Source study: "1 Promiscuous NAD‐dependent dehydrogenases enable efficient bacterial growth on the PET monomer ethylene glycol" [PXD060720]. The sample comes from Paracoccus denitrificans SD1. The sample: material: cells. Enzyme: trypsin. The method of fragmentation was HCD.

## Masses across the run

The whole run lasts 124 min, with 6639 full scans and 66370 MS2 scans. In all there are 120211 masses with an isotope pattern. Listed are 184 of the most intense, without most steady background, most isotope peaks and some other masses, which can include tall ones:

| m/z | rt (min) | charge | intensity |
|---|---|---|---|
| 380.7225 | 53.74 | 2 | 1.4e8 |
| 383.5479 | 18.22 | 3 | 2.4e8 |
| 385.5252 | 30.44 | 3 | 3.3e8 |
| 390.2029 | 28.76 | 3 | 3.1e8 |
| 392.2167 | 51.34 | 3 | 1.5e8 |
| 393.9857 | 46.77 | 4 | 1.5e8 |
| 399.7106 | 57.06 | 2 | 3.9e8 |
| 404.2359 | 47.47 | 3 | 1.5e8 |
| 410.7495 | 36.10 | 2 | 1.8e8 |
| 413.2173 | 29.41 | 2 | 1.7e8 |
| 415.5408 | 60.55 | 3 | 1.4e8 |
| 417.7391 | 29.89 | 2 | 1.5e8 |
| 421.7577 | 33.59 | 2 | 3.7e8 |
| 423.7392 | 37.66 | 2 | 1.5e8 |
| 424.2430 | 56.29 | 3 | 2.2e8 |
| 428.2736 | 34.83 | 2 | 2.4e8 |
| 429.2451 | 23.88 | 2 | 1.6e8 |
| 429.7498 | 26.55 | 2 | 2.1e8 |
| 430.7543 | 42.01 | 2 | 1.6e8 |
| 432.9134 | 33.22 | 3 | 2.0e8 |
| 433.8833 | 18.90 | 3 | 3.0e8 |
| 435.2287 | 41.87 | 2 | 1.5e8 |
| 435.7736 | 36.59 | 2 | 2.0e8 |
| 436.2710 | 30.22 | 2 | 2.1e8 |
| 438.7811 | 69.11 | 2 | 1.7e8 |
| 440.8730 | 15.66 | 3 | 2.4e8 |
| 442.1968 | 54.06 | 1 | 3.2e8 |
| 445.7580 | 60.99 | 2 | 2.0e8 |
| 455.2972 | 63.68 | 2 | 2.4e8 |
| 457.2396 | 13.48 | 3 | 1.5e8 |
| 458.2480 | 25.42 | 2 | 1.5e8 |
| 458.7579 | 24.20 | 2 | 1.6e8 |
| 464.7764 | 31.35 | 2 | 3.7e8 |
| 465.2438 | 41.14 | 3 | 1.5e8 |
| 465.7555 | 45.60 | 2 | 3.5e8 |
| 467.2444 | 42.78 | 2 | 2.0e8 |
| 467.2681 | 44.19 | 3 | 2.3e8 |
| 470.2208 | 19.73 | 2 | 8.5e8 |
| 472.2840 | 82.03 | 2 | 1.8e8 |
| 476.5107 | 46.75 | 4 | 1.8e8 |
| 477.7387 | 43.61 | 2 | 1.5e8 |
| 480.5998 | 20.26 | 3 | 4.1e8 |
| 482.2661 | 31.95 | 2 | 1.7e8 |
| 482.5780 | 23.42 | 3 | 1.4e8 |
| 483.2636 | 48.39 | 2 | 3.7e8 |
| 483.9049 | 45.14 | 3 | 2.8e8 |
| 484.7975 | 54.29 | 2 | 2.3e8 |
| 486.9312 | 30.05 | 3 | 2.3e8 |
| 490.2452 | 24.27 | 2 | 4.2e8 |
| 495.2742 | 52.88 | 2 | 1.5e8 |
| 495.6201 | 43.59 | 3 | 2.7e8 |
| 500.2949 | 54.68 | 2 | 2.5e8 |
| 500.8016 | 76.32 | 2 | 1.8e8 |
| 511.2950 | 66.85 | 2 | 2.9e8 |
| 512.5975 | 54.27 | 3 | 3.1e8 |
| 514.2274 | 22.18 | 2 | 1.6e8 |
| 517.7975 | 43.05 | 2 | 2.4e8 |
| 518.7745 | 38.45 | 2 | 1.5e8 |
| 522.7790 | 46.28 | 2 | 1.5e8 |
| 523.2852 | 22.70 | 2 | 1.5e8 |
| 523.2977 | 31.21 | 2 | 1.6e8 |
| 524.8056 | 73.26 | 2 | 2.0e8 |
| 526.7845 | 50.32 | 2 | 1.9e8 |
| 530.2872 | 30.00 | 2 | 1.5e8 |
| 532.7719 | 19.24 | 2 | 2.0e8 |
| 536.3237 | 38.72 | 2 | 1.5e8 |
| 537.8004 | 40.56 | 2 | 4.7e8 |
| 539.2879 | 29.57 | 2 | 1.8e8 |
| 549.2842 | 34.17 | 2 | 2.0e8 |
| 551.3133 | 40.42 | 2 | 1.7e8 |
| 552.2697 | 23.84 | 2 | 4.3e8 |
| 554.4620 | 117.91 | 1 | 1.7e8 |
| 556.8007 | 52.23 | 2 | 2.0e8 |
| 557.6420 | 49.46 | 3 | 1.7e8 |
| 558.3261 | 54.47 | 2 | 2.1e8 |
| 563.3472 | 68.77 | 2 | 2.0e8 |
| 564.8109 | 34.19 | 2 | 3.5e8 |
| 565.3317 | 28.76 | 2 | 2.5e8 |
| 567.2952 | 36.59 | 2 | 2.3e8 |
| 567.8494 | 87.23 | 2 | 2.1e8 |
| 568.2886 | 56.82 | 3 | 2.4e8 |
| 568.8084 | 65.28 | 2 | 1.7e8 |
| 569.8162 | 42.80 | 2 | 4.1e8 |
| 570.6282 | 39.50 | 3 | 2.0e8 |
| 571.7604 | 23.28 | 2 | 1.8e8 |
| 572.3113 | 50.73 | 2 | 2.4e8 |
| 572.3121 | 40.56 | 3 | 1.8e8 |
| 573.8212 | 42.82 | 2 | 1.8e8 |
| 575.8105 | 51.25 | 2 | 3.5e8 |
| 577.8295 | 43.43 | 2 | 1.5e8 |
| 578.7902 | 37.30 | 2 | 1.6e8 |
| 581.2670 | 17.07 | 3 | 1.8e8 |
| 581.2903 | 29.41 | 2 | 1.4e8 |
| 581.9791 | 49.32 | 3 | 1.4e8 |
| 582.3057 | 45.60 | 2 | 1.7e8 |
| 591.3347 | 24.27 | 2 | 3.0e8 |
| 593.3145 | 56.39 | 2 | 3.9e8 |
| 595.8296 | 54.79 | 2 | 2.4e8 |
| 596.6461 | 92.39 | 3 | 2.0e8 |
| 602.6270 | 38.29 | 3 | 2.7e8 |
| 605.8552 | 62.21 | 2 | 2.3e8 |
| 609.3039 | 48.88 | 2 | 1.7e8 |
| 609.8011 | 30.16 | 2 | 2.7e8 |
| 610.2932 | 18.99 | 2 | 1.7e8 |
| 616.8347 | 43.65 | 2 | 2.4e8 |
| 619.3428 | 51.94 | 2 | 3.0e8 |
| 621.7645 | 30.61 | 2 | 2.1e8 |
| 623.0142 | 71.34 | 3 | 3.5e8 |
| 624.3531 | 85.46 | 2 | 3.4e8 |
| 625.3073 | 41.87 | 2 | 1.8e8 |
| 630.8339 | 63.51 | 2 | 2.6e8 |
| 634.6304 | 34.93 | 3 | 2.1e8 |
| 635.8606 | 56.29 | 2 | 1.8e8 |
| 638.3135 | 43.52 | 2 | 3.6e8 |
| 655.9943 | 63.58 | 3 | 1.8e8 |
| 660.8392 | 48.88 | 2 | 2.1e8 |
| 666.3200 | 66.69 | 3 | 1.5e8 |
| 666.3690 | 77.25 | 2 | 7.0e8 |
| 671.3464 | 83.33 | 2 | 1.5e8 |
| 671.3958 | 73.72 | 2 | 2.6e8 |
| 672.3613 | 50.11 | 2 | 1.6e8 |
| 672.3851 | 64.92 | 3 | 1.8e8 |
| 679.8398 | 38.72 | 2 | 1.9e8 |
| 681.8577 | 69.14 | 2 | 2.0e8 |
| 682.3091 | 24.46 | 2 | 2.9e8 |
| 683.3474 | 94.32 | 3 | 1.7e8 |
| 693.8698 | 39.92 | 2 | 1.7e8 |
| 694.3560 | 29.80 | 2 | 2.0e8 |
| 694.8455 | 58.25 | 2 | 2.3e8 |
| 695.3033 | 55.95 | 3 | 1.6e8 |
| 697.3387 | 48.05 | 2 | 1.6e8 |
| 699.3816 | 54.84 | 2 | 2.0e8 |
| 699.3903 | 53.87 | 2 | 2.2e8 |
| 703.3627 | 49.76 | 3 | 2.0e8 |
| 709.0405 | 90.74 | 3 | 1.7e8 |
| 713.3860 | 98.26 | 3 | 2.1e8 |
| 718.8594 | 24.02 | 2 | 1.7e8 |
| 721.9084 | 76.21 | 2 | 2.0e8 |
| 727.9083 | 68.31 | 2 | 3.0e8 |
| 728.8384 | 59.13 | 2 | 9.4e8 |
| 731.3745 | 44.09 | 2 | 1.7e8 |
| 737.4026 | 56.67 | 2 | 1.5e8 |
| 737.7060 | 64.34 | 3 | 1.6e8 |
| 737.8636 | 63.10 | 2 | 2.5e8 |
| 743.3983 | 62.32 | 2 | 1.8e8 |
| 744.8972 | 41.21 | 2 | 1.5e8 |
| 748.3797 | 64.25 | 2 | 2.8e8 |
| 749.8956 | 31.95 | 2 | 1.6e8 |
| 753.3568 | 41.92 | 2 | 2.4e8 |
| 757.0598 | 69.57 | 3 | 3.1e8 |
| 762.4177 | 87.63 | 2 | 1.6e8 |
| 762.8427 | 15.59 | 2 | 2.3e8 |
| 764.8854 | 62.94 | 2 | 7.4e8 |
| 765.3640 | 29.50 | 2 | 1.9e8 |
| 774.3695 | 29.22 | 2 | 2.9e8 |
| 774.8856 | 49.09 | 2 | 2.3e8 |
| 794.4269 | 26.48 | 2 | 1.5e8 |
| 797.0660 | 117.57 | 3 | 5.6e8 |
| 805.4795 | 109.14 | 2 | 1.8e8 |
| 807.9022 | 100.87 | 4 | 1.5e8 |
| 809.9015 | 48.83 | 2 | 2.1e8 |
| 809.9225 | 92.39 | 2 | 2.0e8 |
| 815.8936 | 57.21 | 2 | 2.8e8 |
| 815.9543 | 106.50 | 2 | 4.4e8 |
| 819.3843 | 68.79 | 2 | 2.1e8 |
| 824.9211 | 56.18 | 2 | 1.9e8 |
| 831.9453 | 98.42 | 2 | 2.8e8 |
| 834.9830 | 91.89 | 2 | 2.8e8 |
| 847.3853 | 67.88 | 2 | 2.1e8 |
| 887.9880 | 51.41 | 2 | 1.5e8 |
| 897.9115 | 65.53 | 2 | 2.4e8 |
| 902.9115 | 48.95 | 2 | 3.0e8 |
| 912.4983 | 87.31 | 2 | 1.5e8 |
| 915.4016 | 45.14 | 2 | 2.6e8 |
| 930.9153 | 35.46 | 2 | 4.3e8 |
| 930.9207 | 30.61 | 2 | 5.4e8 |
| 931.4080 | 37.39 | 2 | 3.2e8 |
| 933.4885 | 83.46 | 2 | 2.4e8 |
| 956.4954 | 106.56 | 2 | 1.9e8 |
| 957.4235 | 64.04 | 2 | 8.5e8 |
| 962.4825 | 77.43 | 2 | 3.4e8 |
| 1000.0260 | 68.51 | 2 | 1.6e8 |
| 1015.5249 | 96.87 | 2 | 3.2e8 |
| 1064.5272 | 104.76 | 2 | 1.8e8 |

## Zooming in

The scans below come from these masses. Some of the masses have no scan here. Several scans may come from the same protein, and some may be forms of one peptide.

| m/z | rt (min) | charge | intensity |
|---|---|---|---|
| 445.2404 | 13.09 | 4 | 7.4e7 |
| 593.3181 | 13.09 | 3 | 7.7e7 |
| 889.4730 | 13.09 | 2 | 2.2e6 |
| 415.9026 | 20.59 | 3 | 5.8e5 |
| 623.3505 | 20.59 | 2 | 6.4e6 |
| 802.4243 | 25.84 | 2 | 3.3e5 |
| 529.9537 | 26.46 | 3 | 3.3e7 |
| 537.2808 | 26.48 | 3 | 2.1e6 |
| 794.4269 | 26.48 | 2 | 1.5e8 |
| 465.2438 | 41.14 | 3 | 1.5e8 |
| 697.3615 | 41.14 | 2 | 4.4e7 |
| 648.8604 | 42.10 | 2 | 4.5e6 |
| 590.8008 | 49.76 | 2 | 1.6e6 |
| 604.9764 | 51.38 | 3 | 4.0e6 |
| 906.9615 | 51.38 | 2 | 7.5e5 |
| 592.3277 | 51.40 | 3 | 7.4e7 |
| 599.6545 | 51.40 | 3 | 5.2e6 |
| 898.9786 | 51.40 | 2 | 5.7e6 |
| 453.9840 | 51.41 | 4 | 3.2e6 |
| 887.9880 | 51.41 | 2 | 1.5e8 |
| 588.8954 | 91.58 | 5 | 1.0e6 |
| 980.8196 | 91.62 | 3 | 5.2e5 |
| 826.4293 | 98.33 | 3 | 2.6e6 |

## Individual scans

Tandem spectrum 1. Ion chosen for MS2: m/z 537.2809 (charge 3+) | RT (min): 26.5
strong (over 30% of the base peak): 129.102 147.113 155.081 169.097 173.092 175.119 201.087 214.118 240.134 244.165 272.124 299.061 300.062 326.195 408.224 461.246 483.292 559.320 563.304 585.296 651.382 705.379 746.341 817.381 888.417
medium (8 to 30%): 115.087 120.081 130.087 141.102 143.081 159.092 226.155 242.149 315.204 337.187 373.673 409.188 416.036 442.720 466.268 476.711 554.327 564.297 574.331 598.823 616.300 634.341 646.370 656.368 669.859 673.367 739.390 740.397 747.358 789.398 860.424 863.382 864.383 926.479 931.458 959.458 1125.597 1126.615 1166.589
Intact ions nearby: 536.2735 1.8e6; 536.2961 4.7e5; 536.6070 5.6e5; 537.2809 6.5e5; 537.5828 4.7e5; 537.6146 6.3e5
Ions assigned: -
Sequences that fit: no confident match

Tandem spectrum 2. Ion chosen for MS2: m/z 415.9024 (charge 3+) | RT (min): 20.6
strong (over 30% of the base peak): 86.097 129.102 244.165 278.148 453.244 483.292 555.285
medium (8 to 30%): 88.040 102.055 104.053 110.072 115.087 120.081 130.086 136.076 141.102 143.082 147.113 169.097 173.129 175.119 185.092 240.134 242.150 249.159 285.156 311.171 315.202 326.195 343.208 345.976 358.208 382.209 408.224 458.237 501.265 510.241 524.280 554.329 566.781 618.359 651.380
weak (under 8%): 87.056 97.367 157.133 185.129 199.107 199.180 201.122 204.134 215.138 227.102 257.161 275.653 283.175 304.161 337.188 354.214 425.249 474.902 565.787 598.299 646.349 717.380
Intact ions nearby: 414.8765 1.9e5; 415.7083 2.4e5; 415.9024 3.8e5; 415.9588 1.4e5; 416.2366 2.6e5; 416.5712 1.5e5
Ions assigned: y1 at 147.113, y2 at 244.165, y3 at 315.202, y5 at 483.292, y5(2+) at 242.150, y6 at 554.329, y7 at 651.380, y7(2+) at 326.195, b2 at 143.082, b3 at 240.134, b4 at 311.171, b5 at 382.209, b6 at 453.244, b7 at 524.280, y1-H2O at 129.102, y1-NH3 at 130.086, a2 at 115.087, a4 at 283.175, a5 at 354.214, a6 at 425.249, internal AAAA at 285.156, internal APAP at 337.188, internal PAPAA at 408.224
Sequences that fit: {"AAPAAAAAPAPAAPK": "confident, 99%"}

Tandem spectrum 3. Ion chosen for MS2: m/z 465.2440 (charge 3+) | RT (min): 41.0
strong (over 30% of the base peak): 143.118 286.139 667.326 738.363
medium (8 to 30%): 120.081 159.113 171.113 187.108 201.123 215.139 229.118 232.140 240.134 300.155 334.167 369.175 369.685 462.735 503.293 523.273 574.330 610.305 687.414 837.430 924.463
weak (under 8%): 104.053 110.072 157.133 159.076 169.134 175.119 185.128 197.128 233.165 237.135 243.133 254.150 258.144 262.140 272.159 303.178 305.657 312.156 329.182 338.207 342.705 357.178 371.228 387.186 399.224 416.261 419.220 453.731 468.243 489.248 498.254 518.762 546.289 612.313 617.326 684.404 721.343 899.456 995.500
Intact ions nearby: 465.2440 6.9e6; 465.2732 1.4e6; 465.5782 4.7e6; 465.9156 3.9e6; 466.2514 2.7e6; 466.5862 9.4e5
Ions assigned: y1 at 175.119, y2 at 232.140, y5 at 523.273, y5(2+) at 262.140, y6 at 610.305, y6(2+) at 305.657, y7 at 667.326, y7(2+) at 334.167, y8 at 738.363, y8(2+) at 369.685, y9 at 837.430, y9(2+) at 419.220, y10 at 924.463, y10(2+) at 462.735, y11 at 995.500, y11(2+) at 498.254, y13(2+) at 612.313, b2 at 171.113, b3 at 286.139, b4 at 399.224, y8-NH3 at 721.343, y10-H2O(2+) at 453.731, y11-H2O(2+) at 489.248, a2 at 143.118, a3 at 258.144, a4 at 371.228, internal LA-CO at 157.133, internal AS at 159.076, internal SV-CO at 159.113, internal LA at 185.128, internal SV at 187.108, internal ID-CO at 201.123, internal ID at 229.118, internal LAS-H2O at 254.150, internal LAS at 272.159, internal DLA at 300.155, internal ASVA at 329.182, internal DLAS at 387.186, immonium H at 110.072
Sequences that fit: {"GIDLASVAGSGPHGR": "confident, 99%"}

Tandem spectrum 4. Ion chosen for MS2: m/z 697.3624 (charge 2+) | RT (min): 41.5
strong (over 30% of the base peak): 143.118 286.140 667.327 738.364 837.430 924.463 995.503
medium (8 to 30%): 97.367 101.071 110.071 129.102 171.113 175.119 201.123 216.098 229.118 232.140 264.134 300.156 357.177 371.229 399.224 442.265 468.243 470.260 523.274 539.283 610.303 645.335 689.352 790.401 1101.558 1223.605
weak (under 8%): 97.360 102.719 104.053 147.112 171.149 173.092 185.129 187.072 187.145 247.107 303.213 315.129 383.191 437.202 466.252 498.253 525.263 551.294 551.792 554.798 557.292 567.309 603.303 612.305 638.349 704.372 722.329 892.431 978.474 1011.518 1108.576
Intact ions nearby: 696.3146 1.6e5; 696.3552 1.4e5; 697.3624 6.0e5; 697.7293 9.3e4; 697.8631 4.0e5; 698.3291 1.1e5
Same neutral mass as scan 3, in a different charge state. Shared peaks include scan 3's y6, y7, y8, y9, y10, y11, y11(2+) and y13(2+).
Ions assigned: y1 at 175.119, y2 at 232.140, y4 at 466.252, y5 at 523.274, y6 at 610.303, y7 at 667.327, y8 at 738.364, y9 at 837.430, y10 at 924.463, y11 at 995.503, y11(2+) at 498.253, y12 at 1108.576, y12(2+) at 554.798, y13 at 1223.605, y13(2+) at 612.305, b2 at 171.113, b3 at 286.140, b4 at 399.224, b5 at 470.260, b6 at 557.292, y11-NH3 at 978.474, y13-H2O(2+) at 603.303, b6-H2O at 539.283, b7-H2O at 638.349, a2 at 143.118, a4 at 371.229, a5 at 442.265, internal LA at 185.129, internal ID-CO at 201.123, internal AGS at 216.098, internal ID at 229.118, internal DLA at 300.156, immonium H at 110.071
Sequences that fit: {"GIDLASVAGSGPHGR": "confident, 99%"}

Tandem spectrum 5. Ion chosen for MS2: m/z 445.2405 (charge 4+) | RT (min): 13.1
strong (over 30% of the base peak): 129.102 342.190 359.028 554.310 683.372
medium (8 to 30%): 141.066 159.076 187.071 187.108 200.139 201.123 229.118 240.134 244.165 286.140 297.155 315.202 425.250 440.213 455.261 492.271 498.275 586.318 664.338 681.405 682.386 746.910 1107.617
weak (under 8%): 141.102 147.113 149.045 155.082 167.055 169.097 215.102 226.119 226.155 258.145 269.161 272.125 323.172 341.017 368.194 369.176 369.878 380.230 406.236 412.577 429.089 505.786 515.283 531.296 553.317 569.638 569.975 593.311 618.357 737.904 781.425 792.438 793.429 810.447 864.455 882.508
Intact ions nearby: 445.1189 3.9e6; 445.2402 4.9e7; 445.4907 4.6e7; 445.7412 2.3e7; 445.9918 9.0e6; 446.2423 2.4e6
Ions assigned: y1 at 147.113, y2 at 244.165, y3 at 315.202, y5 at 515.283, y5(2+) at 258.145, y6 at 586.318, y7 at 683.372, y7(2+) at 342.190, y8(2+) at 406.236, y9 at 882.508, y11(2+) at 505.786, y12 at 1107.617, y12(2+) at 554.310, y12(3+) at 369.878, y13(2+) at 618.357, y13(3+) at 412.577, y15(2+) at 682.386, y15(3+) at 455.261, y16(2+) at 746.910, y16(3+) at 498.275, y17(3+) at 531.296, y18(3+) at 569.638, b2 at 187.071, b3 at 286.140, y1-H2O at 129.102, y2-H2O at 226.155, y16-H2O(2+) at 737.904, b10-NH3(2+) at 440.213, a2 at 159.076, internal PA-CO at 141.102, internal PG at 155.082, internal PA at 169.097, internal DV-CO at 187.108, internal AK at 200.139, internal VE-CO at 201.123, internal DV at 215.102, internal PGA at 226.119, internal VE at 229.118, internal PAA at 240.134, internal AAE at 272.125, internal PGAA at 297.155, internal PAAE at 369.176, internal PGAAK at 425.250, y18(3+) 13C at 569.975
Sequences that fit: {"ADVEGAKPGAAKPAAEAPK": "confident, 99%"}

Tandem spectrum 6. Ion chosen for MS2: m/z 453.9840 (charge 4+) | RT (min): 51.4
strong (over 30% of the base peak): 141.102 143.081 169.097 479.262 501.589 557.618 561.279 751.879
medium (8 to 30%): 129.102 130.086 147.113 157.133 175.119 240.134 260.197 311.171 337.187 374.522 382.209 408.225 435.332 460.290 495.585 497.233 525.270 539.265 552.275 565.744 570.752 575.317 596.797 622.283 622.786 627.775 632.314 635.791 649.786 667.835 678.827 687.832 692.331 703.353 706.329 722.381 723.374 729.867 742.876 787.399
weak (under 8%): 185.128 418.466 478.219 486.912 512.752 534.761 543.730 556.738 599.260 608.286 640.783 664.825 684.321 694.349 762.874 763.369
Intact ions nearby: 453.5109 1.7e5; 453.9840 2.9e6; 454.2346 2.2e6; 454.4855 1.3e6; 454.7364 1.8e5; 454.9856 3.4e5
Ions assigned: y1 at 147.113, y2 at 260.197, y10(2+) at 512.752, y11(2+) at 561.279, y12(2+) at 596.797, y13(2+) at 632.314, y14(2+) at 667.835, y15(2+) at 703.353, y16(2+) at 751.879, y17(2+) at 787.399, y18(4+) at 418.466, b2 at 143.081, b3 at 240.134, b4 at 311.171, b5 at 408.225, b6 at 479.262, y1-H2O at 129.102, y1-NH3 at 130.086, y6-H2O at 694.349, y11-H2O(2+) at 552.275, y16-H2O(2+) at 742.876, internal AP-CO at 141.102, internal AP at 169.097, internal APAP at 337.187, internal PAAAA at 382.209
Sequences that fit: {"AAPAPAAAAPAGPSAETILK + a calcium ion in place of two protons (+37.947 Da) (site open)": "fairly confident, 90%"}

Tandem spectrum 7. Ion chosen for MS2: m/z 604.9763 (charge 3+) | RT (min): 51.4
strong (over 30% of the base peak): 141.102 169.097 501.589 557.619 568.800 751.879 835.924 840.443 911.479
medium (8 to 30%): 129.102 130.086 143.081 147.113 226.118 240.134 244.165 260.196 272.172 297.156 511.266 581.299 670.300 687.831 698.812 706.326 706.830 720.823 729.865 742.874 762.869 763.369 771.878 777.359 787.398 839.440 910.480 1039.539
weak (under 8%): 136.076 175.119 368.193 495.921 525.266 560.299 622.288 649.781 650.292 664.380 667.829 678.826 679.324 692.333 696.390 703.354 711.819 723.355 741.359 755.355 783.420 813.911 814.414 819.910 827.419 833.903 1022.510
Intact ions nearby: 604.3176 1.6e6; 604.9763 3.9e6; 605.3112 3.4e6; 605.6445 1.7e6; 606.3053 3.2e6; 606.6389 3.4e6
Ions assigned: y1 at 147.113, y2 at 260.196, y14(2+) at 667.829, y15(2+) at 703.354, y16(2+) at 751.879, y17(2+) at 787.398, y17(3+) at 525.266, y18(2+) at 835.924, y18(3+) at 557.619, y19(3+) at 581.299, b2 at 143.081, b3 at 240.134, y1-H2O at 129.102, y1-NH3 at 130.086, y16-H2O(2+) at 742.874, internal PAG at 226.118, internal APAG at 297.156
Sequences that fit: {"AAPAPAAAAPAGPSAETILK with a calcium ion in place of two protons (+37.947 Da) (unlocalised)": "tentative, 40%"}

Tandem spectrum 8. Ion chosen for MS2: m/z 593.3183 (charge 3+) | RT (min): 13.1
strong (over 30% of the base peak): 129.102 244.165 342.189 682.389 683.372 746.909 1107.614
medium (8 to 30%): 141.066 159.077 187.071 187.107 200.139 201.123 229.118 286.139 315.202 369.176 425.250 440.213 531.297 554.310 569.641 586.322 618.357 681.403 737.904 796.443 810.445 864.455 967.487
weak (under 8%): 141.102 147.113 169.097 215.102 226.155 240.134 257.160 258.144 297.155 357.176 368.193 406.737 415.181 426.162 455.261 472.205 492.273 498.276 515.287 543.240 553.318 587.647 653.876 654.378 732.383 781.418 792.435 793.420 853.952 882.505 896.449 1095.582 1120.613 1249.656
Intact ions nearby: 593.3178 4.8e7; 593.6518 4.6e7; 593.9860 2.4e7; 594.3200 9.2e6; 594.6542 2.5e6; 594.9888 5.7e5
The same neutral mass as scan 5, in a different charge state and at about the same time. The peaks in common include scan 5's y12, y12(2+), y13(2+), y15(2+), y16(2+), y16(3+), y17(3+) and y18(3+).
Ions assigned: y1 at 147.113, y2 at 244.165, y3 at 315.202, y5 at 515.287, y5(2+) at 258.144, y6 at 586.322, y7 at 683.372, y7(2+) at 342.189, y9 at 882.505, y12 at 1107.614, y12(2+) at 554.310, y13(2+) at 618.357, y14(2+) at 653.876, y15(2+) at 682.389, y16(2+) at 746.909, y16(3+) at 498.276, y17(2+) at 796.443, y17(3+) at 531.297, y18(2+) at 853.952, y18(3+) at 569.641, b2 at 187.071, b3 at 286.139, b4 at 415.181, b5 at 472.205, b6 at 543.240, b10 at 896.449, b11 at 967.487, b12 at 1095.582, b16(2+) at 732.383, y1-H2O at 129.102, y2-H2O at 226.155, y16-H2O(2+) at 737.904, b10-NH3(2+) at 440.213, a2 at 159.077, parent-NH3(3+) at 587.647, internal PA-CO at 141.102, internal PA at 169.097, internal DV-CO at 187.107, internal AK at 200.139, internal VE-CO at 201.123, internal DV at 215.102, internal VE at 229.118, internal PAA at 240.134, internal GAK at 257.160, internal PGAA at 297.155, internal VEGA at 357.176, internal PAAE at 369.176, internal PGAAK at 425.250, y14(2+) 13C at 654.378
Sequences that fit: {"ADVEGAKPGAAKPAAEAPK": "confident, 99%"}

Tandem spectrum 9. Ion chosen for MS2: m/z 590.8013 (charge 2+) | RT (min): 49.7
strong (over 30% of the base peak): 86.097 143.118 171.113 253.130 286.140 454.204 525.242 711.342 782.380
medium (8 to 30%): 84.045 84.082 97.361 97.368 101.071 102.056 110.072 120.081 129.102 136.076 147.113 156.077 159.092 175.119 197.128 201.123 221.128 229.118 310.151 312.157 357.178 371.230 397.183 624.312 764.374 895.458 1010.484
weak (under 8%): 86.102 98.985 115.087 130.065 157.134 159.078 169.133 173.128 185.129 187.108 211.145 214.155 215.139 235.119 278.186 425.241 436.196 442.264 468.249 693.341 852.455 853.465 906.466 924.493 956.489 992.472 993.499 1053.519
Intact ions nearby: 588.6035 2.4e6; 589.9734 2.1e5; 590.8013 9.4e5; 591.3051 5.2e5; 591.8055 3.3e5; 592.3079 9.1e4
Against scan 3, the neutral mass is about 213.12 Da lighter. Shared peaks include that scan's b2 and b3. Shifted by that mass: that scan's y5 to 310.151 (y3 here), y6 to 397.183 (y4 here), y7 to 454.204 (y5 here), y8 to 525.242 (y6 here), y9 to 624.312 (y7 here).
Ions assigned: y1 at 156.077, y2 at 253.130, y3 at 310.151, y4 at 397.183, y5 at 454.204, y6 at 525.242, y7 at 624.312, y8 at 711.342, y9 at 782.380, y10 at 895.458, y11 at 1010.484, b2 at 171.113, b3 at 286.140, y2-H2O at 235.119, y5-H2O at 436.196, y9-H2O at 764.374, y11-H2O at 992.472, a2 at 143.118, internal LA-CO at 157.134, internal LA at 185.129, internal SV at 187.108, internal ID-CO at 201.123, internal ID at 229.118, internal LASV at 371.230, immonium L/I at 86.097, immonium H at 110.072
Sequences that fit: {"GIDLASVAGSGPH": "confident, 99%"}

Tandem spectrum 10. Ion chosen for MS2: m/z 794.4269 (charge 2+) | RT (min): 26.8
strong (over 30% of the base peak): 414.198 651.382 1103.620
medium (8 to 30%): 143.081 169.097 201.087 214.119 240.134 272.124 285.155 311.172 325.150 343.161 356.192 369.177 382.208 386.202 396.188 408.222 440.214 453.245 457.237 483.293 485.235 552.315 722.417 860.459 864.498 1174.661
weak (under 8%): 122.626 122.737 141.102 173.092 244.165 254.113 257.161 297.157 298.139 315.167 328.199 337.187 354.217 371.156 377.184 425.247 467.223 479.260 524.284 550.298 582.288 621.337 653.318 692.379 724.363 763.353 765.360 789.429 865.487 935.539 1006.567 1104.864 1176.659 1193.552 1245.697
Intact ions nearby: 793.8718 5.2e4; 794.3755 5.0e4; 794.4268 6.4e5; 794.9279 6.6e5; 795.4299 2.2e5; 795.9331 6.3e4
Against scan 2, this peptide measures about 342.15 Da heavier. Recurring here: that scan's y2, y5 and y7. Shifted by that mass: scan 2's b2 to 485.235 (b6 here), b3 to 582.288 (b7 here), b5 to 724.363 (b9 here).
Ions assigned: y2 at 244.165, y5 at 483.293, y7 at 651.382, y8 at 722.417, y10 at 864.498, y11 at 935.539, y12 at 1006.567, y13 at 1103.620, y13(2+) at 552.315, y14 at 1174.661, y15 at 1245.697, b2 at 201.087, b3 at 272.124, b4 at 343.161, b5 at 414.198, b6 at 485.235, b7 at 582.288, b9 at 724.363, b3-H2O at 254.113, b4-H2O at 325.150, b5-H2O at 396.188, b6-H2O at 467.223, a2 at 173.092, a4 at 315.167, a5 at 386.202, internal AP-CO at 141.102, internal AA at 143.081, internal AP at 169.097, internal AAA at 214.119, internal AAP at 240.134, internal AAAA at 285.155, internal AAAP at 311.172, internal APAP at 337.187, internal PAAAA at 382.208, internal PAPAA at 408.222, internal PAAAAA at 453.245
Sequences that fit: {"AEAAAAPAAAAAPAPAAPK": "confident, 99%"}

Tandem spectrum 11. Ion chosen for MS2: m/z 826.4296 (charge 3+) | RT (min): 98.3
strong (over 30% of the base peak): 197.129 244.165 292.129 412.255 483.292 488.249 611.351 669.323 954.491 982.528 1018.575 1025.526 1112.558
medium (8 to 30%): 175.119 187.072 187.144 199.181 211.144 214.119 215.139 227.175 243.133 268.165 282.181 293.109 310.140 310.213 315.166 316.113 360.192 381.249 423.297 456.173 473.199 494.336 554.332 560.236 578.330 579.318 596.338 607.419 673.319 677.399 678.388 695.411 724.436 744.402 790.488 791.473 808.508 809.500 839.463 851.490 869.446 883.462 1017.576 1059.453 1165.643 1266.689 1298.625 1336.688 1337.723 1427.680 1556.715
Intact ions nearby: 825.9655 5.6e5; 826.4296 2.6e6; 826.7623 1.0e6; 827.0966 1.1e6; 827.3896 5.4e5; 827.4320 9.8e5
Ions assigned: y2 at 244.165, y4 at 412.255, y5 at 483.292, y6 at 554.332, y7 at 611.351, y8 at 724.436, y9 at 839.463, y10 at 954.491, y11 at 1025.526, y12 at 1112.558, y14 at 1298.625, y15 at 1427.680, y16 at 1556.715, b2 at 214.119, b3 at 315.166, b6 at 596.338, b7 at 695.411, b6-H2O at 578.330, b6-NH3 at 579.318, b7-H2O at 677.399, b7-NH3 at 678.388, b8-H2O at 790.488, b8-NH3 at 791.473, internal EG at 187.072, internal LL-CO at 199.181, internal PI at 211.144, internal LE-CO at 215.139, internal LL at 227.175, internal LE at 243.133, internal PIA at 282.181, internal EEG at 316.113, internal PIAV at 381.249, internal PIAVL at 494.336, internal PIAVLL at 607.419
Sequences that fit: {"VNTPIAVLLEEGESADDIGAAPAPK": "confident, 99%"}

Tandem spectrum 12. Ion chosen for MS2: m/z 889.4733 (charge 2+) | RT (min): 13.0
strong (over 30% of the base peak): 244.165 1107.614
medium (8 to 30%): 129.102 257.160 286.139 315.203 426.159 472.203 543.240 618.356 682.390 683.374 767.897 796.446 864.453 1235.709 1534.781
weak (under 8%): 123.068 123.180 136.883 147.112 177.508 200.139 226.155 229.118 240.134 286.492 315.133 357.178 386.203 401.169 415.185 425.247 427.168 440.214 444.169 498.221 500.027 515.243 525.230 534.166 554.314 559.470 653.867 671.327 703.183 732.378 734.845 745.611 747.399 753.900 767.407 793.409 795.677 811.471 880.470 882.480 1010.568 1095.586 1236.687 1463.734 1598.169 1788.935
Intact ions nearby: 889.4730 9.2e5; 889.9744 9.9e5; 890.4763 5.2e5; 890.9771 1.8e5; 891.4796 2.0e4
Same neutral mass as scan 5, in a different charge state and at about the same time. The peaks in common include that scan's y1, y2, y3, y7, y12, y12(2+), y13(2+) and y15(2+).
Ions assigned: y1 at 147.112, y2 at 244.165, y3 at 315.203, y7 at 683.374, y8 at 811.471, y11 at 1010.568, y12 at 1107.614, y12(2+) at 554.314, y13 at 1235.709, y13(2+) at 618.356, y14(2+) at 653.867, y15(2+) at 682.390, y17(2+) at 796.446, b3 at 286.139, b4 at 415.185, b5 at 472.203, b6 at 543.240, b7 at 671.327, b12 at 1095.586, b16 at 1463.734, b16(2+) at 732.378, b17 at 1534.781, b17(2+) at 767.897, y1-H2O at 129.102, y2-H2O at 226.155, b6-H2O at 525.230, b10-NH3(2+) at 440.214, a6 at 515.243, parent-H2O(2+) at 880.470, internal AK at 200.139, internal VE at 229.118, internal PAA at 240.134, internal GAK at 257.160, internal VEGA at 357.178, internal EGAK at 386.203, internal DVEG at 401.169, internal PGAAK at 425.247
Sequences that fit: {"ADVEGAKPGAAKPAAEAPK": "confident, 99%"}

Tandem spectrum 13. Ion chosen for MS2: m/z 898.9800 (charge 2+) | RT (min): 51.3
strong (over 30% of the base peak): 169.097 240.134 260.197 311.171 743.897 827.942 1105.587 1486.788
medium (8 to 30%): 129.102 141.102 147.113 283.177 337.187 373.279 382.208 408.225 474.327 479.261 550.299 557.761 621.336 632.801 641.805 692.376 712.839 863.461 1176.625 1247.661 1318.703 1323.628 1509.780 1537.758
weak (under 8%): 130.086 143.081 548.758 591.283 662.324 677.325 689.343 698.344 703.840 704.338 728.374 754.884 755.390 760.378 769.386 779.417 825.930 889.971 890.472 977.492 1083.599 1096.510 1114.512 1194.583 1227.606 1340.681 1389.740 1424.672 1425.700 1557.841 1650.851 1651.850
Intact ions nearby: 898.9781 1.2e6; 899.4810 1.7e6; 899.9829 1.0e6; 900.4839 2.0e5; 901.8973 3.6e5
Compared with scan 6, this peptide measures about 15.96 Da lighter. The peaks in common include that scan's b2, b3, b4, b5, b6, y1 and y2. Moved by the same mass, divided by the ion's charge: scan 6's y16(2+) to 743.897, y17(2+) to 779.417.
Ions assigned: y1 at 147.113, y2 at 260.197, y3 at 373.279, y4 at 474.327, y11 at 1105.587, y12 at 1176.625, y13 at 1247.661, y14 at 1318.703, y15 at 1389.740, y16 at 1486.788, y16(2+) at 743.897, y17(2+) at 779.417, y18(2+) at 827.942, y19(2+) at 863.461, b2 at 143.081, b3 at 240.134, b4 at 311.171, b5 at 408.225, b6 at 479.261, b7 at 550.299, b8 at 621.336, b9 at 692.376, b16 at 1323.628, b17 at 1424.672, b18 at 1537.758, b19 at 1650.851, y1-H2O at 129.102, y1-NH3 at 130.086, a4 at 283.177, parent-H2O(2+) at 889.971, parent-NH3(2+) at 890.472, internal AP-CO at 141.102, internal AP at 169.097, internal APAP at 337.187, internal PAAAA at 382.208, b19 13C at 1651.850
Sequences that fit: {"AAPAPAAAAPAGPSAETILK with a sodium ion in place of a proton (+21.982 Da); the site is not settled": "fairly confident, 90%"}

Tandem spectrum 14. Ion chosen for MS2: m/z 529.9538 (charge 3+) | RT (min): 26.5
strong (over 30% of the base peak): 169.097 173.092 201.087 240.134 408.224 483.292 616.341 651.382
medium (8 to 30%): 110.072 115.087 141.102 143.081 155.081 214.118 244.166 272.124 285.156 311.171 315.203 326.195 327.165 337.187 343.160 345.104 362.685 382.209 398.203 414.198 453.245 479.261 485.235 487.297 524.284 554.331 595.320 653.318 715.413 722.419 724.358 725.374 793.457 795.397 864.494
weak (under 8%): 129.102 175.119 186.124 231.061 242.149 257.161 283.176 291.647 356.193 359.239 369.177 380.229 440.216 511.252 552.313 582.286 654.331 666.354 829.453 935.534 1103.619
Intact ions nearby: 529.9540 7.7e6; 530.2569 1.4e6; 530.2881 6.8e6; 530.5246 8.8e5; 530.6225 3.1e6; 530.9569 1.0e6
The same neutral mass as scan 10, at another charge and at about the same time. Recurring here: scan 10's y2, y5, y7, y8, y10, y11, y13 and y13(2+).
Ions assigned: y2 at 244.166, y3 at 315.203, y5 at 483.292, y5(2+) at 242.149, y6 at 554.331, y7 at 651.382, y7(2+) at 326.195, y8 at 722.419, y9 at 793.457, y10 at 864.494, y11 at 935.534, y13 at 1103.619, y13(2+) at 552.313, b2 at 201.087, b3 at 272.124, b4 at 343.160, b5 at 414.198, b6 at 485.235, b7 at 582.286, b9 at 724.358, b10 at 795.397, y1-H2O at 129.102, a2 at 173.092, parent-NH3(3+) at 524.284, internal AA-CO at 115.087, internal AP-CO at 141.102, internal AA at 143.081, internal AP at 169.097, internal AAA at 214.118, internal AAP at 240.134, internal AAAA at 285.156, internal AAAP at 311.171, internal APAP at 337.187, internal PAAAA at 382.209, internal PAPAA at 408.224, internal PAAAAA at 453.245
Sequences that fit: {"AEAAAAPAAAAAPAPAAPK": "confident, 99%"}

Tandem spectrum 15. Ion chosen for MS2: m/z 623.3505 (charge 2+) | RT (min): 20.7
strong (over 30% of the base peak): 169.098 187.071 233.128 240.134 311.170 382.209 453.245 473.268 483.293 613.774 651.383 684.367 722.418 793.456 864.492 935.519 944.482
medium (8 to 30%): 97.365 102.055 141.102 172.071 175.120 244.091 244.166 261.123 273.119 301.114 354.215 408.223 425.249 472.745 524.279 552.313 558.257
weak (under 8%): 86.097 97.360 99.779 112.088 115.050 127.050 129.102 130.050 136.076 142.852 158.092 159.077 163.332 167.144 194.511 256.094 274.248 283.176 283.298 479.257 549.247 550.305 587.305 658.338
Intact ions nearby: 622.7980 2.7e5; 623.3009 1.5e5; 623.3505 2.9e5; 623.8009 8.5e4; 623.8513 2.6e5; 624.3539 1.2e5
Same neutral mass as scan 2, in a different charge state and at about the same time. The peaks in common include scan 2's b3, b4, b5, b6, b7, y2, y5 and y7.
Ions assigned: y2 at 244.166, y5 at 483.293, y7 at 651.383, y8 at 722.418, y9 at 793.456, y10 at 864.492, y13(2+) at 552.313, b3 at 240.134, b4 at 311.170, b5 at 382.209, b6 at 453.245, b7 at 524.279, y1-H2O at 129.102, a4 at 283.176, a5 at 354.215, a6 at 425.249, internal PAPAA at 408.223
Sequences that fit: {"AAPAAAAAPAPAAPK": "confident, 99%"}

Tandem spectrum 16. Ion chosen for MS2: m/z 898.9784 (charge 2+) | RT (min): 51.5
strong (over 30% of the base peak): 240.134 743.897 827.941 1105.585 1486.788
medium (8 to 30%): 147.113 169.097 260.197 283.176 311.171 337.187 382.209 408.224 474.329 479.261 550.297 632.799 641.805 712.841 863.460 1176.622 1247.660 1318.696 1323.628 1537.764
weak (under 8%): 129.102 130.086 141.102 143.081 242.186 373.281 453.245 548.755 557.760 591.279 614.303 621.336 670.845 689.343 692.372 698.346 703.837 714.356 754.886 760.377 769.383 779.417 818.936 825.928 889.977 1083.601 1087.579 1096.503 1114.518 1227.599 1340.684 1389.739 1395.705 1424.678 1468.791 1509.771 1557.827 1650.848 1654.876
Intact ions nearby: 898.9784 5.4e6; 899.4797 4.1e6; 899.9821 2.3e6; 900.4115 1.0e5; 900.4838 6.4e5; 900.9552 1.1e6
The same precursor as scan 13 and at about the same time. The peaks in common include scan 13's y13, y14, y15, y16, y16(2+), y17(2+), y18(2+) and y19(2+).
Ions assigned: y1 at 147.113, y2 at 260.197, y3 at 373.281, y4 at 474.329, y11 at 1105.585, y12 at 1176.622, y13 at 1247.660, y14 at 1318.696, y15 at 1389.739, y16 at 1486.788, y16(2+) at 743.897, y17 at 1557.827, y17(2+) at 779.417, y18 at 1654.876, y18(2+) at 827.941, y19(2+) at 863.460, b2 at 143.081, b3 at 240.134, b4 at 311.171, b5 at 408.224, b6 at 479.261, b7 at 550.297, b8 at 621.336, b9 at 692.372, b16 at 1323.628, b17 at 1424.678, b18 at 1537.764, b19 at 1650.848, y1-H2O at 129.102, y1-NH3 at 130.086, y2-H2O at 242.186, y11-H2O at 1087.579, y18-H2O(2+) at 818.936, a4 at 283.176, a18 at 1509.771, parent-H2O(2+) at 889.977, internal AP-CO at 141.102, internal AP at 169.097, internal APAP at 337.187, internal PAAAA at 382.209
Sequences that fit: {"AAPAPAAAAPAGPSAETILK with a sodium ion in place of a proton (+21.982 Da); the site is not settled": "fairly confident, 90%"}

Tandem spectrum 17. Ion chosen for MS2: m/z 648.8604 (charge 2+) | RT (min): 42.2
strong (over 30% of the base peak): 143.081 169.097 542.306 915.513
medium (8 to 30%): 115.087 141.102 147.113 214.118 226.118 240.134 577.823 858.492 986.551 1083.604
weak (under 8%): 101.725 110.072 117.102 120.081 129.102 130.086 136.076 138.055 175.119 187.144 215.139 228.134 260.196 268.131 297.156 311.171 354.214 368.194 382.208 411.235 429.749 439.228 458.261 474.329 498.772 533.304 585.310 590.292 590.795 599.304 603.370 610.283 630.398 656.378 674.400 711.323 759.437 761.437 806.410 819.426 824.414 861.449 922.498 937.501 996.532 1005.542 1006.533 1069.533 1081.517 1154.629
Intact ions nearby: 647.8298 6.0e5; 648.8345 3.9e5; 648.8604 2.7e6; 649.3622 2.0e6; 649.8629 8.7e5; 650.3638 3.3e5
Compared with scan 16, this peptide measures about 500.24 Da lighter. The peaks in common include that scan's b2, y1, y2 and y4. Moved by the same mass, divided by the ion's charge: scan 16's y16 to 986.551 (y10 here), y18(2+) to 577.823 (y12(2+) here).
Ions assigned: y1 at 147.113, y2 at 260.196, y4 at 474.329, y5 at 603.370, y7 at 761.437, y8 at 858.492, y8(2+) at 429.749, y9 at 915.513, y9(2+) at 458.261, y10 at 986.551, y11 at 1083.604, y11(2+) at 542.306, y12(2+) at 577.823, b2 at 143.081, b3 at 214.118, b4 at 311.171, b5 at 382.208, b6 at 439.228, y1-H2O at 129.102, y1-NH3 at 130.086, y11-H2O(2+) at 533.304, a2 at 115.087, a5 at 354.214, a6 at 411.235, internal AP-CO at 141.102, internal AP at 169.097, internal TI-CO at 187.144, internal TI at 215.139, internal PAG at 226.118, internal AAP at 240.134, internal APAG at 297.156, internal PSAETI at 599.304
Sequences that fit: {"AAAPAGPSAETILK": "confident, 99%"}

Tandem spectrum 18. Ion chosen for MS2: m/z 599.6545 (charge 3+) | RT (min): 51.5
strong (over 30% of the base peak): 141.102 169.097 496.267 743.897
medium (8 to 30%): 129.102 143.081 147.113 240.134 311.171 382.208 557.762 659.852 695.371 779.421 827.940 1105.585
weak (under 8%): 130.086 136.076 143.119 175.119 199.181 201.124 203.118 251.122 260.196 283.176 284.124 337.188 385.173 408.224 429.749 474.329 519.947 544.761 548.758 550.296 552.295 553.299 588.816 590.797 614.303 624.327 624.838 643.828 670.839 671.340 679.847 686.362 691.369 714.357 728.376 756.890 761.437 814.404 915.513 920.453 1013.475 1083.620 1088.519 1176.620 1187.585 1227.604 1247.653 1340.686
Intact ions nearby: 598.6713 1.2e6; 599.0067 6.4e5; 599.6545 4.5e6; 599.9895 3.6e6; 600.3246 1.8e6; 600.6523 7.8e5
Same neutral mass and time as scan 13, whose y2, y4, y11, y12, y13, y16(2+), y17(2+) and y18(2+) are here too. So this is probably the same peptide, though this scan can't settle it alone.
Ions assigned: -
Sequences that fit: unidentified

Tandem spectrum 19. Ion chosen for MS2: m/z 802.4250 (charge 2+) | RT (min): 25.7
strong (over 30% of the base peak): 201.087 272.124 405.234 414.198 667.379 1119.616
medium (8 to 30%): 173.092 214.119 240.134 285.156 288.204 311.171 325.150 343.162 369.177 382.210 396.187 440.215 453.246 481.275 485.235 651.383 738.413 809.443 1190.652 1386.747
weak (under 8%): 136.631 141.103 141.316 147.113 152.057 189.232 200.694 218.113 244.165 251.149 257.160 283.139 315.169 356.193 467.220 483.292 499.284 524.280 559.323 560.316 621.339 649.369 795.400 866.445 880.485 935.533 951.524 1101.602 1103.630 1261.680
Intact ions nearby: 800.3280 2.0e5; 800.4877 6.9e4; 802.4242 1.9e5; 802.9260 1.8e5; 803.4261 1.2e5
Ions assigned: y1 at 147.113, y2 at 244.165, y5 at 483.292, y7 at 667.379, y8 at 738.413, y9 at 809.443, y9(2+) at 405.234, y10 at 880.485, y11 at 951.524, y13 at 1119.616, y13(2+) at 560.316, y14 at 1190.652, y15 at 1261.680, b2 at 201.087, b3 at 272.124, b4 at 343.162, b5 at 414.198, b6 at 485.235, b10 at 795.400, b11 at 866.445, y17-NH3 at 1386.747, b4-H2O at 325.150, b5-H2O at 396.187, b6-H2O at 467.220, a2 at 173.092, a4 at 315.169, internal AAA at 214.119, internal AAP at 240.134, internal AAAA at 285.156, internal AAAP at 311.171, internal PAAAA at 382.210, internal PAAAAA at 453.246
Sequences that fit: {"AEAAAAPAAAAAP[Oxidation]APAAPK": "tentative, 40%", "AEAAAAPAAAAAPAP[Oxidation]AAPK": "doubtful, 35%"}

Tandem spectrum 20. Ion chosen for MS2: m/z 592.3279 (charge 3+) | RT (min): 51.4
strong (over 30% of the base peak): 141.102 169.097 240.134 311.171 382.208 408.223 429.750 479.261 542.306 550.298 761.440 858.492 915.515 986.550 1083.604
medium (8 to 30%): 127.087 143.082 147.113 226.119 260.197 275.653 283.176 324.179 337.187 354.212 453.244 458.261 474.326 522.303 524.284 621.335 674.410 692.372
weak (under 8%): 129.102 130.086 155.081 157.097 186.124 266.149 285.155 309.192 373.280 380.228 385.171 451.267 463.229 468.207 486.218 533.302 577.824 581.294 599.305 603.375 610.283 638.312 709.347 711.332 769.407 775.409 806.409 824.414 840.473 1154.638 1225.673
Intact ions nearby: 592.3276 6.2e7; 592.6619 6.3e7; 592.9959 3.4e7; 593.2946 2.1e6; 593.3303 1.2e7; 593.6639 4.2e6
Against scan 16, this peptide measures about 21.98 Da lighter. Recurring here: scan 16's b6, b7, b8, b9, y1, y2, y3 and y4. Moved by the same mass: that scan's y11 to 1083.604, y12 to 1154.638, y13 to 1225.673.
Ions assigned: y1 at 147.113, y2 at 260.197, y3 at 373.280, y4 at 474.326, y5 at 603.375, y6 at 674.410, y7 at 761.440, y8 at 858.492, y8(2+) at 429.750, y9 at 915.515, y9(2+) at 458.261, y10 at 986.550, y11 at 1083.604, y11(2+) at 542.306, y12 at 1154.638, y12(2+) at 577.824, y13 at 1225.673, b2 at 143.082, b3 at 240.134, b4 at 311.171, b5 at 408.223, b6 at 479.261, b7 at 550.298, b8 at 621.335, b9 at 692.372, y1-H2O at 129.102, y1-NH3 at 130.086, y11-H2O(2+) at 533.302, a4 at 283.176, a5 at 380.228, a6 at 451.267, a7 at 522.303, internal GP-CO at 127.087, internal AP-CO at 141.102, internal GP at 155.081, internal AP at 169.097, internal PAG at 226.119, internal PAP at 266.149, internal AAAA at 285.155, internal APAP at 337.187, internal PAAAA at 382.208, internal PSAE at 385.171, internal PSAET at 486.218, internal PSAETI at 599.305
Sequences that fit: {"AAPAPAAAAPAGPSAETILK": "confident, 99%"}

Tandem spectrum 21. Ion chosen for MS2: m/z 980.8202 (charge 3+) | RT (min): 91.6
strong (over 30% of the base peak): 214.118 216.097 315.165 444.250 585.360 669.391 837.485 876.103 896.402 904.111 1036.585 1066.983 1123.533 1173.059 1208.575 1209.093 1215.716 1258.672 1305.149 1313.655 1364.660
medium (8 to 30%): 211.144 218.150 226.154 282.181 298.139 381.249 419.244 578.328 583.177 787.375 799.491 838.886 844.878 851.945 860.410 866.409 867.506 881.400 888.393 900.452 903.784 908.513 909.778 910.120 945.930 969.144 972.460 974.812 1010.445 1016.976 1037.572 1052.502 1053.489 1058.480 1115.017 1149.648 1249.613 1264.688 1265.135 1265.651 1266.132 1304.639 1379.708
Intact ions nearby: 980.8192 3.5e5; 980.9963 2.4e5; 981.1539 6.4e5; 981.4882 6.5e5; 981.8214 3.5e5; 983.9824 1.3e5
Ions assigned: y2 at 218.150, y4 at 444.250, y6 at 669.391, y8 at 837.485, y8(2+) at 419.244, y9 at 908.513, y11 at 1036.585, y12 at 1149.648, y13 at 1264.688, y14 at 1379.708, y18(2+) at 881.400, y19(2+) at 945.930, y20(2+) at 1010.445, y21(2+) at 1066.983, y22(2+) at 1123.533, y23(2+) at 1173.059, y24(2+) at 1208.575, y25(2+) at 1265.135, y26(2+) at 1313.655, y26(3+) at 876.103, y27(3+) at 909.778, b2 at 214.118, b3 at 315.165, y21-NH3(2+) at 1058.480, y22-NH3(2+) at 1115.017, y26-H2O(2+) at 1304.639, y26-NH3(2+) at 1305.149, b3-NH3 at 298.139, b6-H2O at 578.328, parent-H2O(3+) at 974.812, internal PI at 211.144, internal NT at 216.097, internal PK at 226.154, internal PIA at 282.181, internal PIAV at 381.249, y27(3+) 13C at 910.120
Sequences that fit: {"VNTPIAVLLEEGESADDIGAAPAPKPEAK + a calcium ion in place of two protons (+37.947 Da) (site open)": "fairly confident, 90%"}

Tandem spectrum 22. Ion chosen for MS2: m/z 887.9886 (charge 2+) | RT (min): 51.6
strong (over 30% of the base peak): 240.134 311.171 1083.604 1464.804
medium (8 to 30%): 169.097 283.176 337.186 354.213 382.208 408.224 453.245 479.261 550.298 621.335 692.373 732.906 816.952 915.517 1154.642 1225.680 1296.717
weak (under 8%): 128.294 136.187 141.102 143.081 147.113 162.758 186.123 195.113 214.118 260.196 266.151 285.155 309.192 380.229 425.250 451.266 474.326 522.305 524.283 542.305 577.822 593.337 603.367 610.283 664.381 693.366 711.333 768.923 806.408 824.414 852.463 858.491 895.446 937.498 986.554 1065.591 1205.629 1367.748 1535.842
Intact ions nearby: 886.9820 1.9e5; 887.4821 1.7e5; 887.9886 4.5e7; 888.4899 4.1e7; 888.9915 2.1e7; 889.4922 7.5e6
Same neutral mass as scan 20, in a different charge state and at about the same time. Recurring here: that scan's y8, y9, y10, y11, y11(2+), y12, y12(2+) and y13.
Ions assigned: y1 at 147.113, y2 at 260.196, y4 at 474.326, y5 at 603.367, y8 at 858.491, y9 at 915.517, y10 at 986.554, y11 at 1083.604, y11(2+) at 542.305, y12 at 1154.642, y12(2+) at 577.822, y13 at 1225.680, y14 at 1296.717, y15 at 1367.748, y16 at 1464.804, y16(2+) at 732.906, y17 at 1535.842, y18(2+) at 816.952, y19(2+) at 852.463, b2 at 143.081, b3 at 240.134, b4 at 311.171, b5 at 408.224, b6 at 479.261, b7 at 550.298, b8 at 621.335, b9 at 692.373, y11-H2O at 1065.591, a4 at 283.176, a5 at 380.229, a6 at 451.266, a7 at 522.305, a8 at 593.337, a9 at 664.381, internal AP-CO at 141.102, internal AP at 169.097, internal AAA at 214.118, internal PAP at 266.151, internal AAAA at 285.155, internal APAP at 337.186, internal PAAAA at 382.208
Sequences that fit: {"AAPAPAAAAPAGPSAETILK": "confident, 99%"}

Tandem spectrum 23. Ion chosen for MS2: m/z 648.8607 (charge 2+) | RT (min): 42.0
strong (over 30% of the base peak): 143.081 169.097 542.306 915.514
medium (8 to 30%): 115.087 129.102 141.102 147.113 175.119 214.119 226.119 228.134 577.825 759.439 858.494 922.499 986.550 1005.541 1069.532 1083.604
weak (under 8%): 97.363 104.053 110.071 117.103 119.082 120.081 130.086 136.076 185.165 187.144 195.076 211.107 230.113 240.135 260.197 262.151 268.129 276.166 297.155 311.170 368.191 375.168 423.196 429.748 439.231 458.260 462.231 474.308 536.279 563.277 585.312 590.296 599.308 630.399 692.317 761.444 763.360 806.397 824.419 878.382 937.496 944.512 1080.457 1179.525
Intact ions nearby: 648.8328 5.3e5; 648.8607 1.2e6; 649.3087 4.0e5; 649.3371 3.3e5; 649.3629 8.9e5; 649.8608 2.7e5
Same precursor as scan 17 and at about the same time. Recurring here: scan 17's y8, y8(2+), y9, y9(2+), y10, y11, y11(2+) and y12(2+).
Ions assigned: y1 at 147.113, y2 at 260.197, y7 at 761.444, y8 at 858.494, y8(2+) at 429.748, y9 at 915.514, y9(2+) at 458.260, y10 at 986.550, y11 at 1083.604, y11(2+) at 542.306, y12(2+) at 577.825, b2 at 143.081, b3 at 214.119, b4 at 311.170, b6 at 439.231, b7 at 536.279, y1-H2O at 129.102, y1-NH3 at 130.086, a2 at 115.087, internal AP-CO at 141.102, internal AP at 169.097, internal PAG at 226.119, internal AAP at 240.135, internal APAG at 297.155
Sequences that fit: {"AAAPAGPSAETILK": "confident, 99%"}

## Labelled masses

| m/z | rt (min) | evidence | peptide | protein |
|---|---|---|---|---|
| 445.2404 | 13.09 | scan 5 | ADVEGAKPGAAKPAAEAPK | Acetyltransferase component of pyruvate dehydrogenase complex (A1B8W2) |
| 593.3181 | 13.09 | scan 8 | ADVEGAKPGAAKPAAEAPK | Acetyltransferase component of pyruvate dehydrogenase complex (A1B8W2) |
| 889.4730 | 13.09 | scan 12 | ADVEGAKPGAAKPAAEAPK | Acetyltransferase component of pyruvate dehydrogenase complex (A1B8W2) |
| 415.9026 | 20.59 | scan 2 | AAPAAAAAPAPAAPK | Acetyltransferase component of pyruvate dehydrogenase complex (A1B8W2) |
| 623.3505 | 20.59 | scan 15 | AAPAAAAAPAPAAPK | Acetyltransferase component of pyruvate dehydrogenase complex (A1B8W2) |
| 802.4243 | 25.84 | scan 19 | AEAAAAPAAAAAP[Oxidation]APAAPK (only a guess) | Acetyltransferase component of pyruvate dehydrogenase complex (A1B8W2), if the peptide is right |
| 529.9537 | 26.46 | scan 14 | AEAAAAPAAAAAPAPAAPK | Acetyltransferase component of pyruvate dehydrogenase complex (A1B8W2) |
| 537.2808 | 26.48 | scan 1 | unknown | - |
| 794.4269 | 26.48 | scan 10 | AEAAAAPAAAAAPAPAAPK | Acetyltransferase component of pyruvate dehydrogenase complex (A1B8W2) |
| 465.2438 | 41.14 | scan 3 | GIDLASVAGSGPHGR | Acetyltransferase component of pyruvate dehydrogenase complex (A1B8W2) |
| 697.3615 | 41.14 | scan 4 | GIDLASVAGSGPHGR | Acetyltransferase component of pyruvate dehydrogenase complex (A1B8W2) |
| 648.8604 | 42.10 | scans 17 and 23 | AAAPAGPSAETILK | Acetyltransferase component of pyruvate dehydrogenase complex (A1B8W2) |
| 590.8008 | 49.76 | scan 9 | GIDLASVAGSGPH | Acetyltransferase component of pyruvate dehydrogenase complex (A1B8W2) |
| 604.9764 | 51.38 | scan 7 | AAPAPAAAAPAGPSAETILK with a calcium ion in place of two protons (+37.947 Da); the site is not settled (only a guess) | Acetyltransferase component of pyruvate dehydrogenase complex (A1B8W2), if the peptide is right |
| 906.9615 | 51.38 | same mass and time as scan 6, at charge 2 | AAPAPAAAAPAGPSAETILK with a calcium ion in place of two protons (+37.947 Da) (unlocalised) | Acetyltransferase component of pyruvate dehydrogenase complex (A1B8W2) |
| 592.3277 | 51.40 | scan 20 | AAPAPAAAAPAGPSAETILK | Acetyltransferase component of pyruvate dehydrogenase complex (A1B8W2) |
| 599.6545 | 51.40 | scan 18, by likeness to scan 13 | AAPAPAAAAPAGPSAETILK with a sodium ion in place of a proton (+21.982 Da); the site is not settled | Acetyltransferase component of pyruvate dehydrogenase complex (A1B8W2) |
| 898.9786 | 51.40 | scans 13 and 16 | AAPAPAAAAPAGPSAETILK with a sodium ion in place of a proton (+21.982 Da); the site is not settled | Acetyltransferase component of pyruvate dehydrogenase complex (A1B8W2) |
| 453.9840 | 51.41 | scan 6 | AAPAPAAAAPAGPSAETILK, carrying a calcium ion in place of two protons (+37.947 Da) at an undetermined site | Acetyltransferase component of pyruvate dehydrogenase complex (A1B8W2) |
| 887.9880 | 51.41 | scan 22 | AAPAPAAAAPAGPSAETILK | Acetyltransferase component of pyruvate dehydrogenase complex (A1B8W2) |
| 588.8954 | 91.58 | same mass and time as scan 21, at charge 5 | VNTPIAVLLEEGESADDIGAAPAPKPEAK with a calcium ion in place of two protons (+37.947 Da) (unlocalised) | Acetyltransferase component of pyruvate dehydrogenase complex (A1B8W2) |
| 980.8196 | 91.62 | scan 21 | VNTPIAVLLEEGESADDIGAAPAPKPEAK and a calcium ion in place of two protons (+37.947 Da), position not fixed by the fragments | Acetyltransferase component of pyruvate dehydrogenase complex (A1B8W2) |
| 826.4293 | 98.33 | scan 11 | VNTPIAVLLEEGESADDIGAAPAPK | Acetyltransferase component of pyruvate dehydrogenase complex (A1B8W2) |

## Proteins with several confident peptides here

- Scans 2, 3, 4, 5, 6, 8, 9, 10, 11, 12, 13, 14, 15, 16, 17, 20, 21, 22 and 23: 9 peptides of Acetyltransferase component of pyruvate dehydrogenase complex (Pden_3890, A1B8W2). These scans cover residues 70-98, 106-124, 145-159 and 163-201 of its 434 residues. Scans 7 and 19 may belong here too.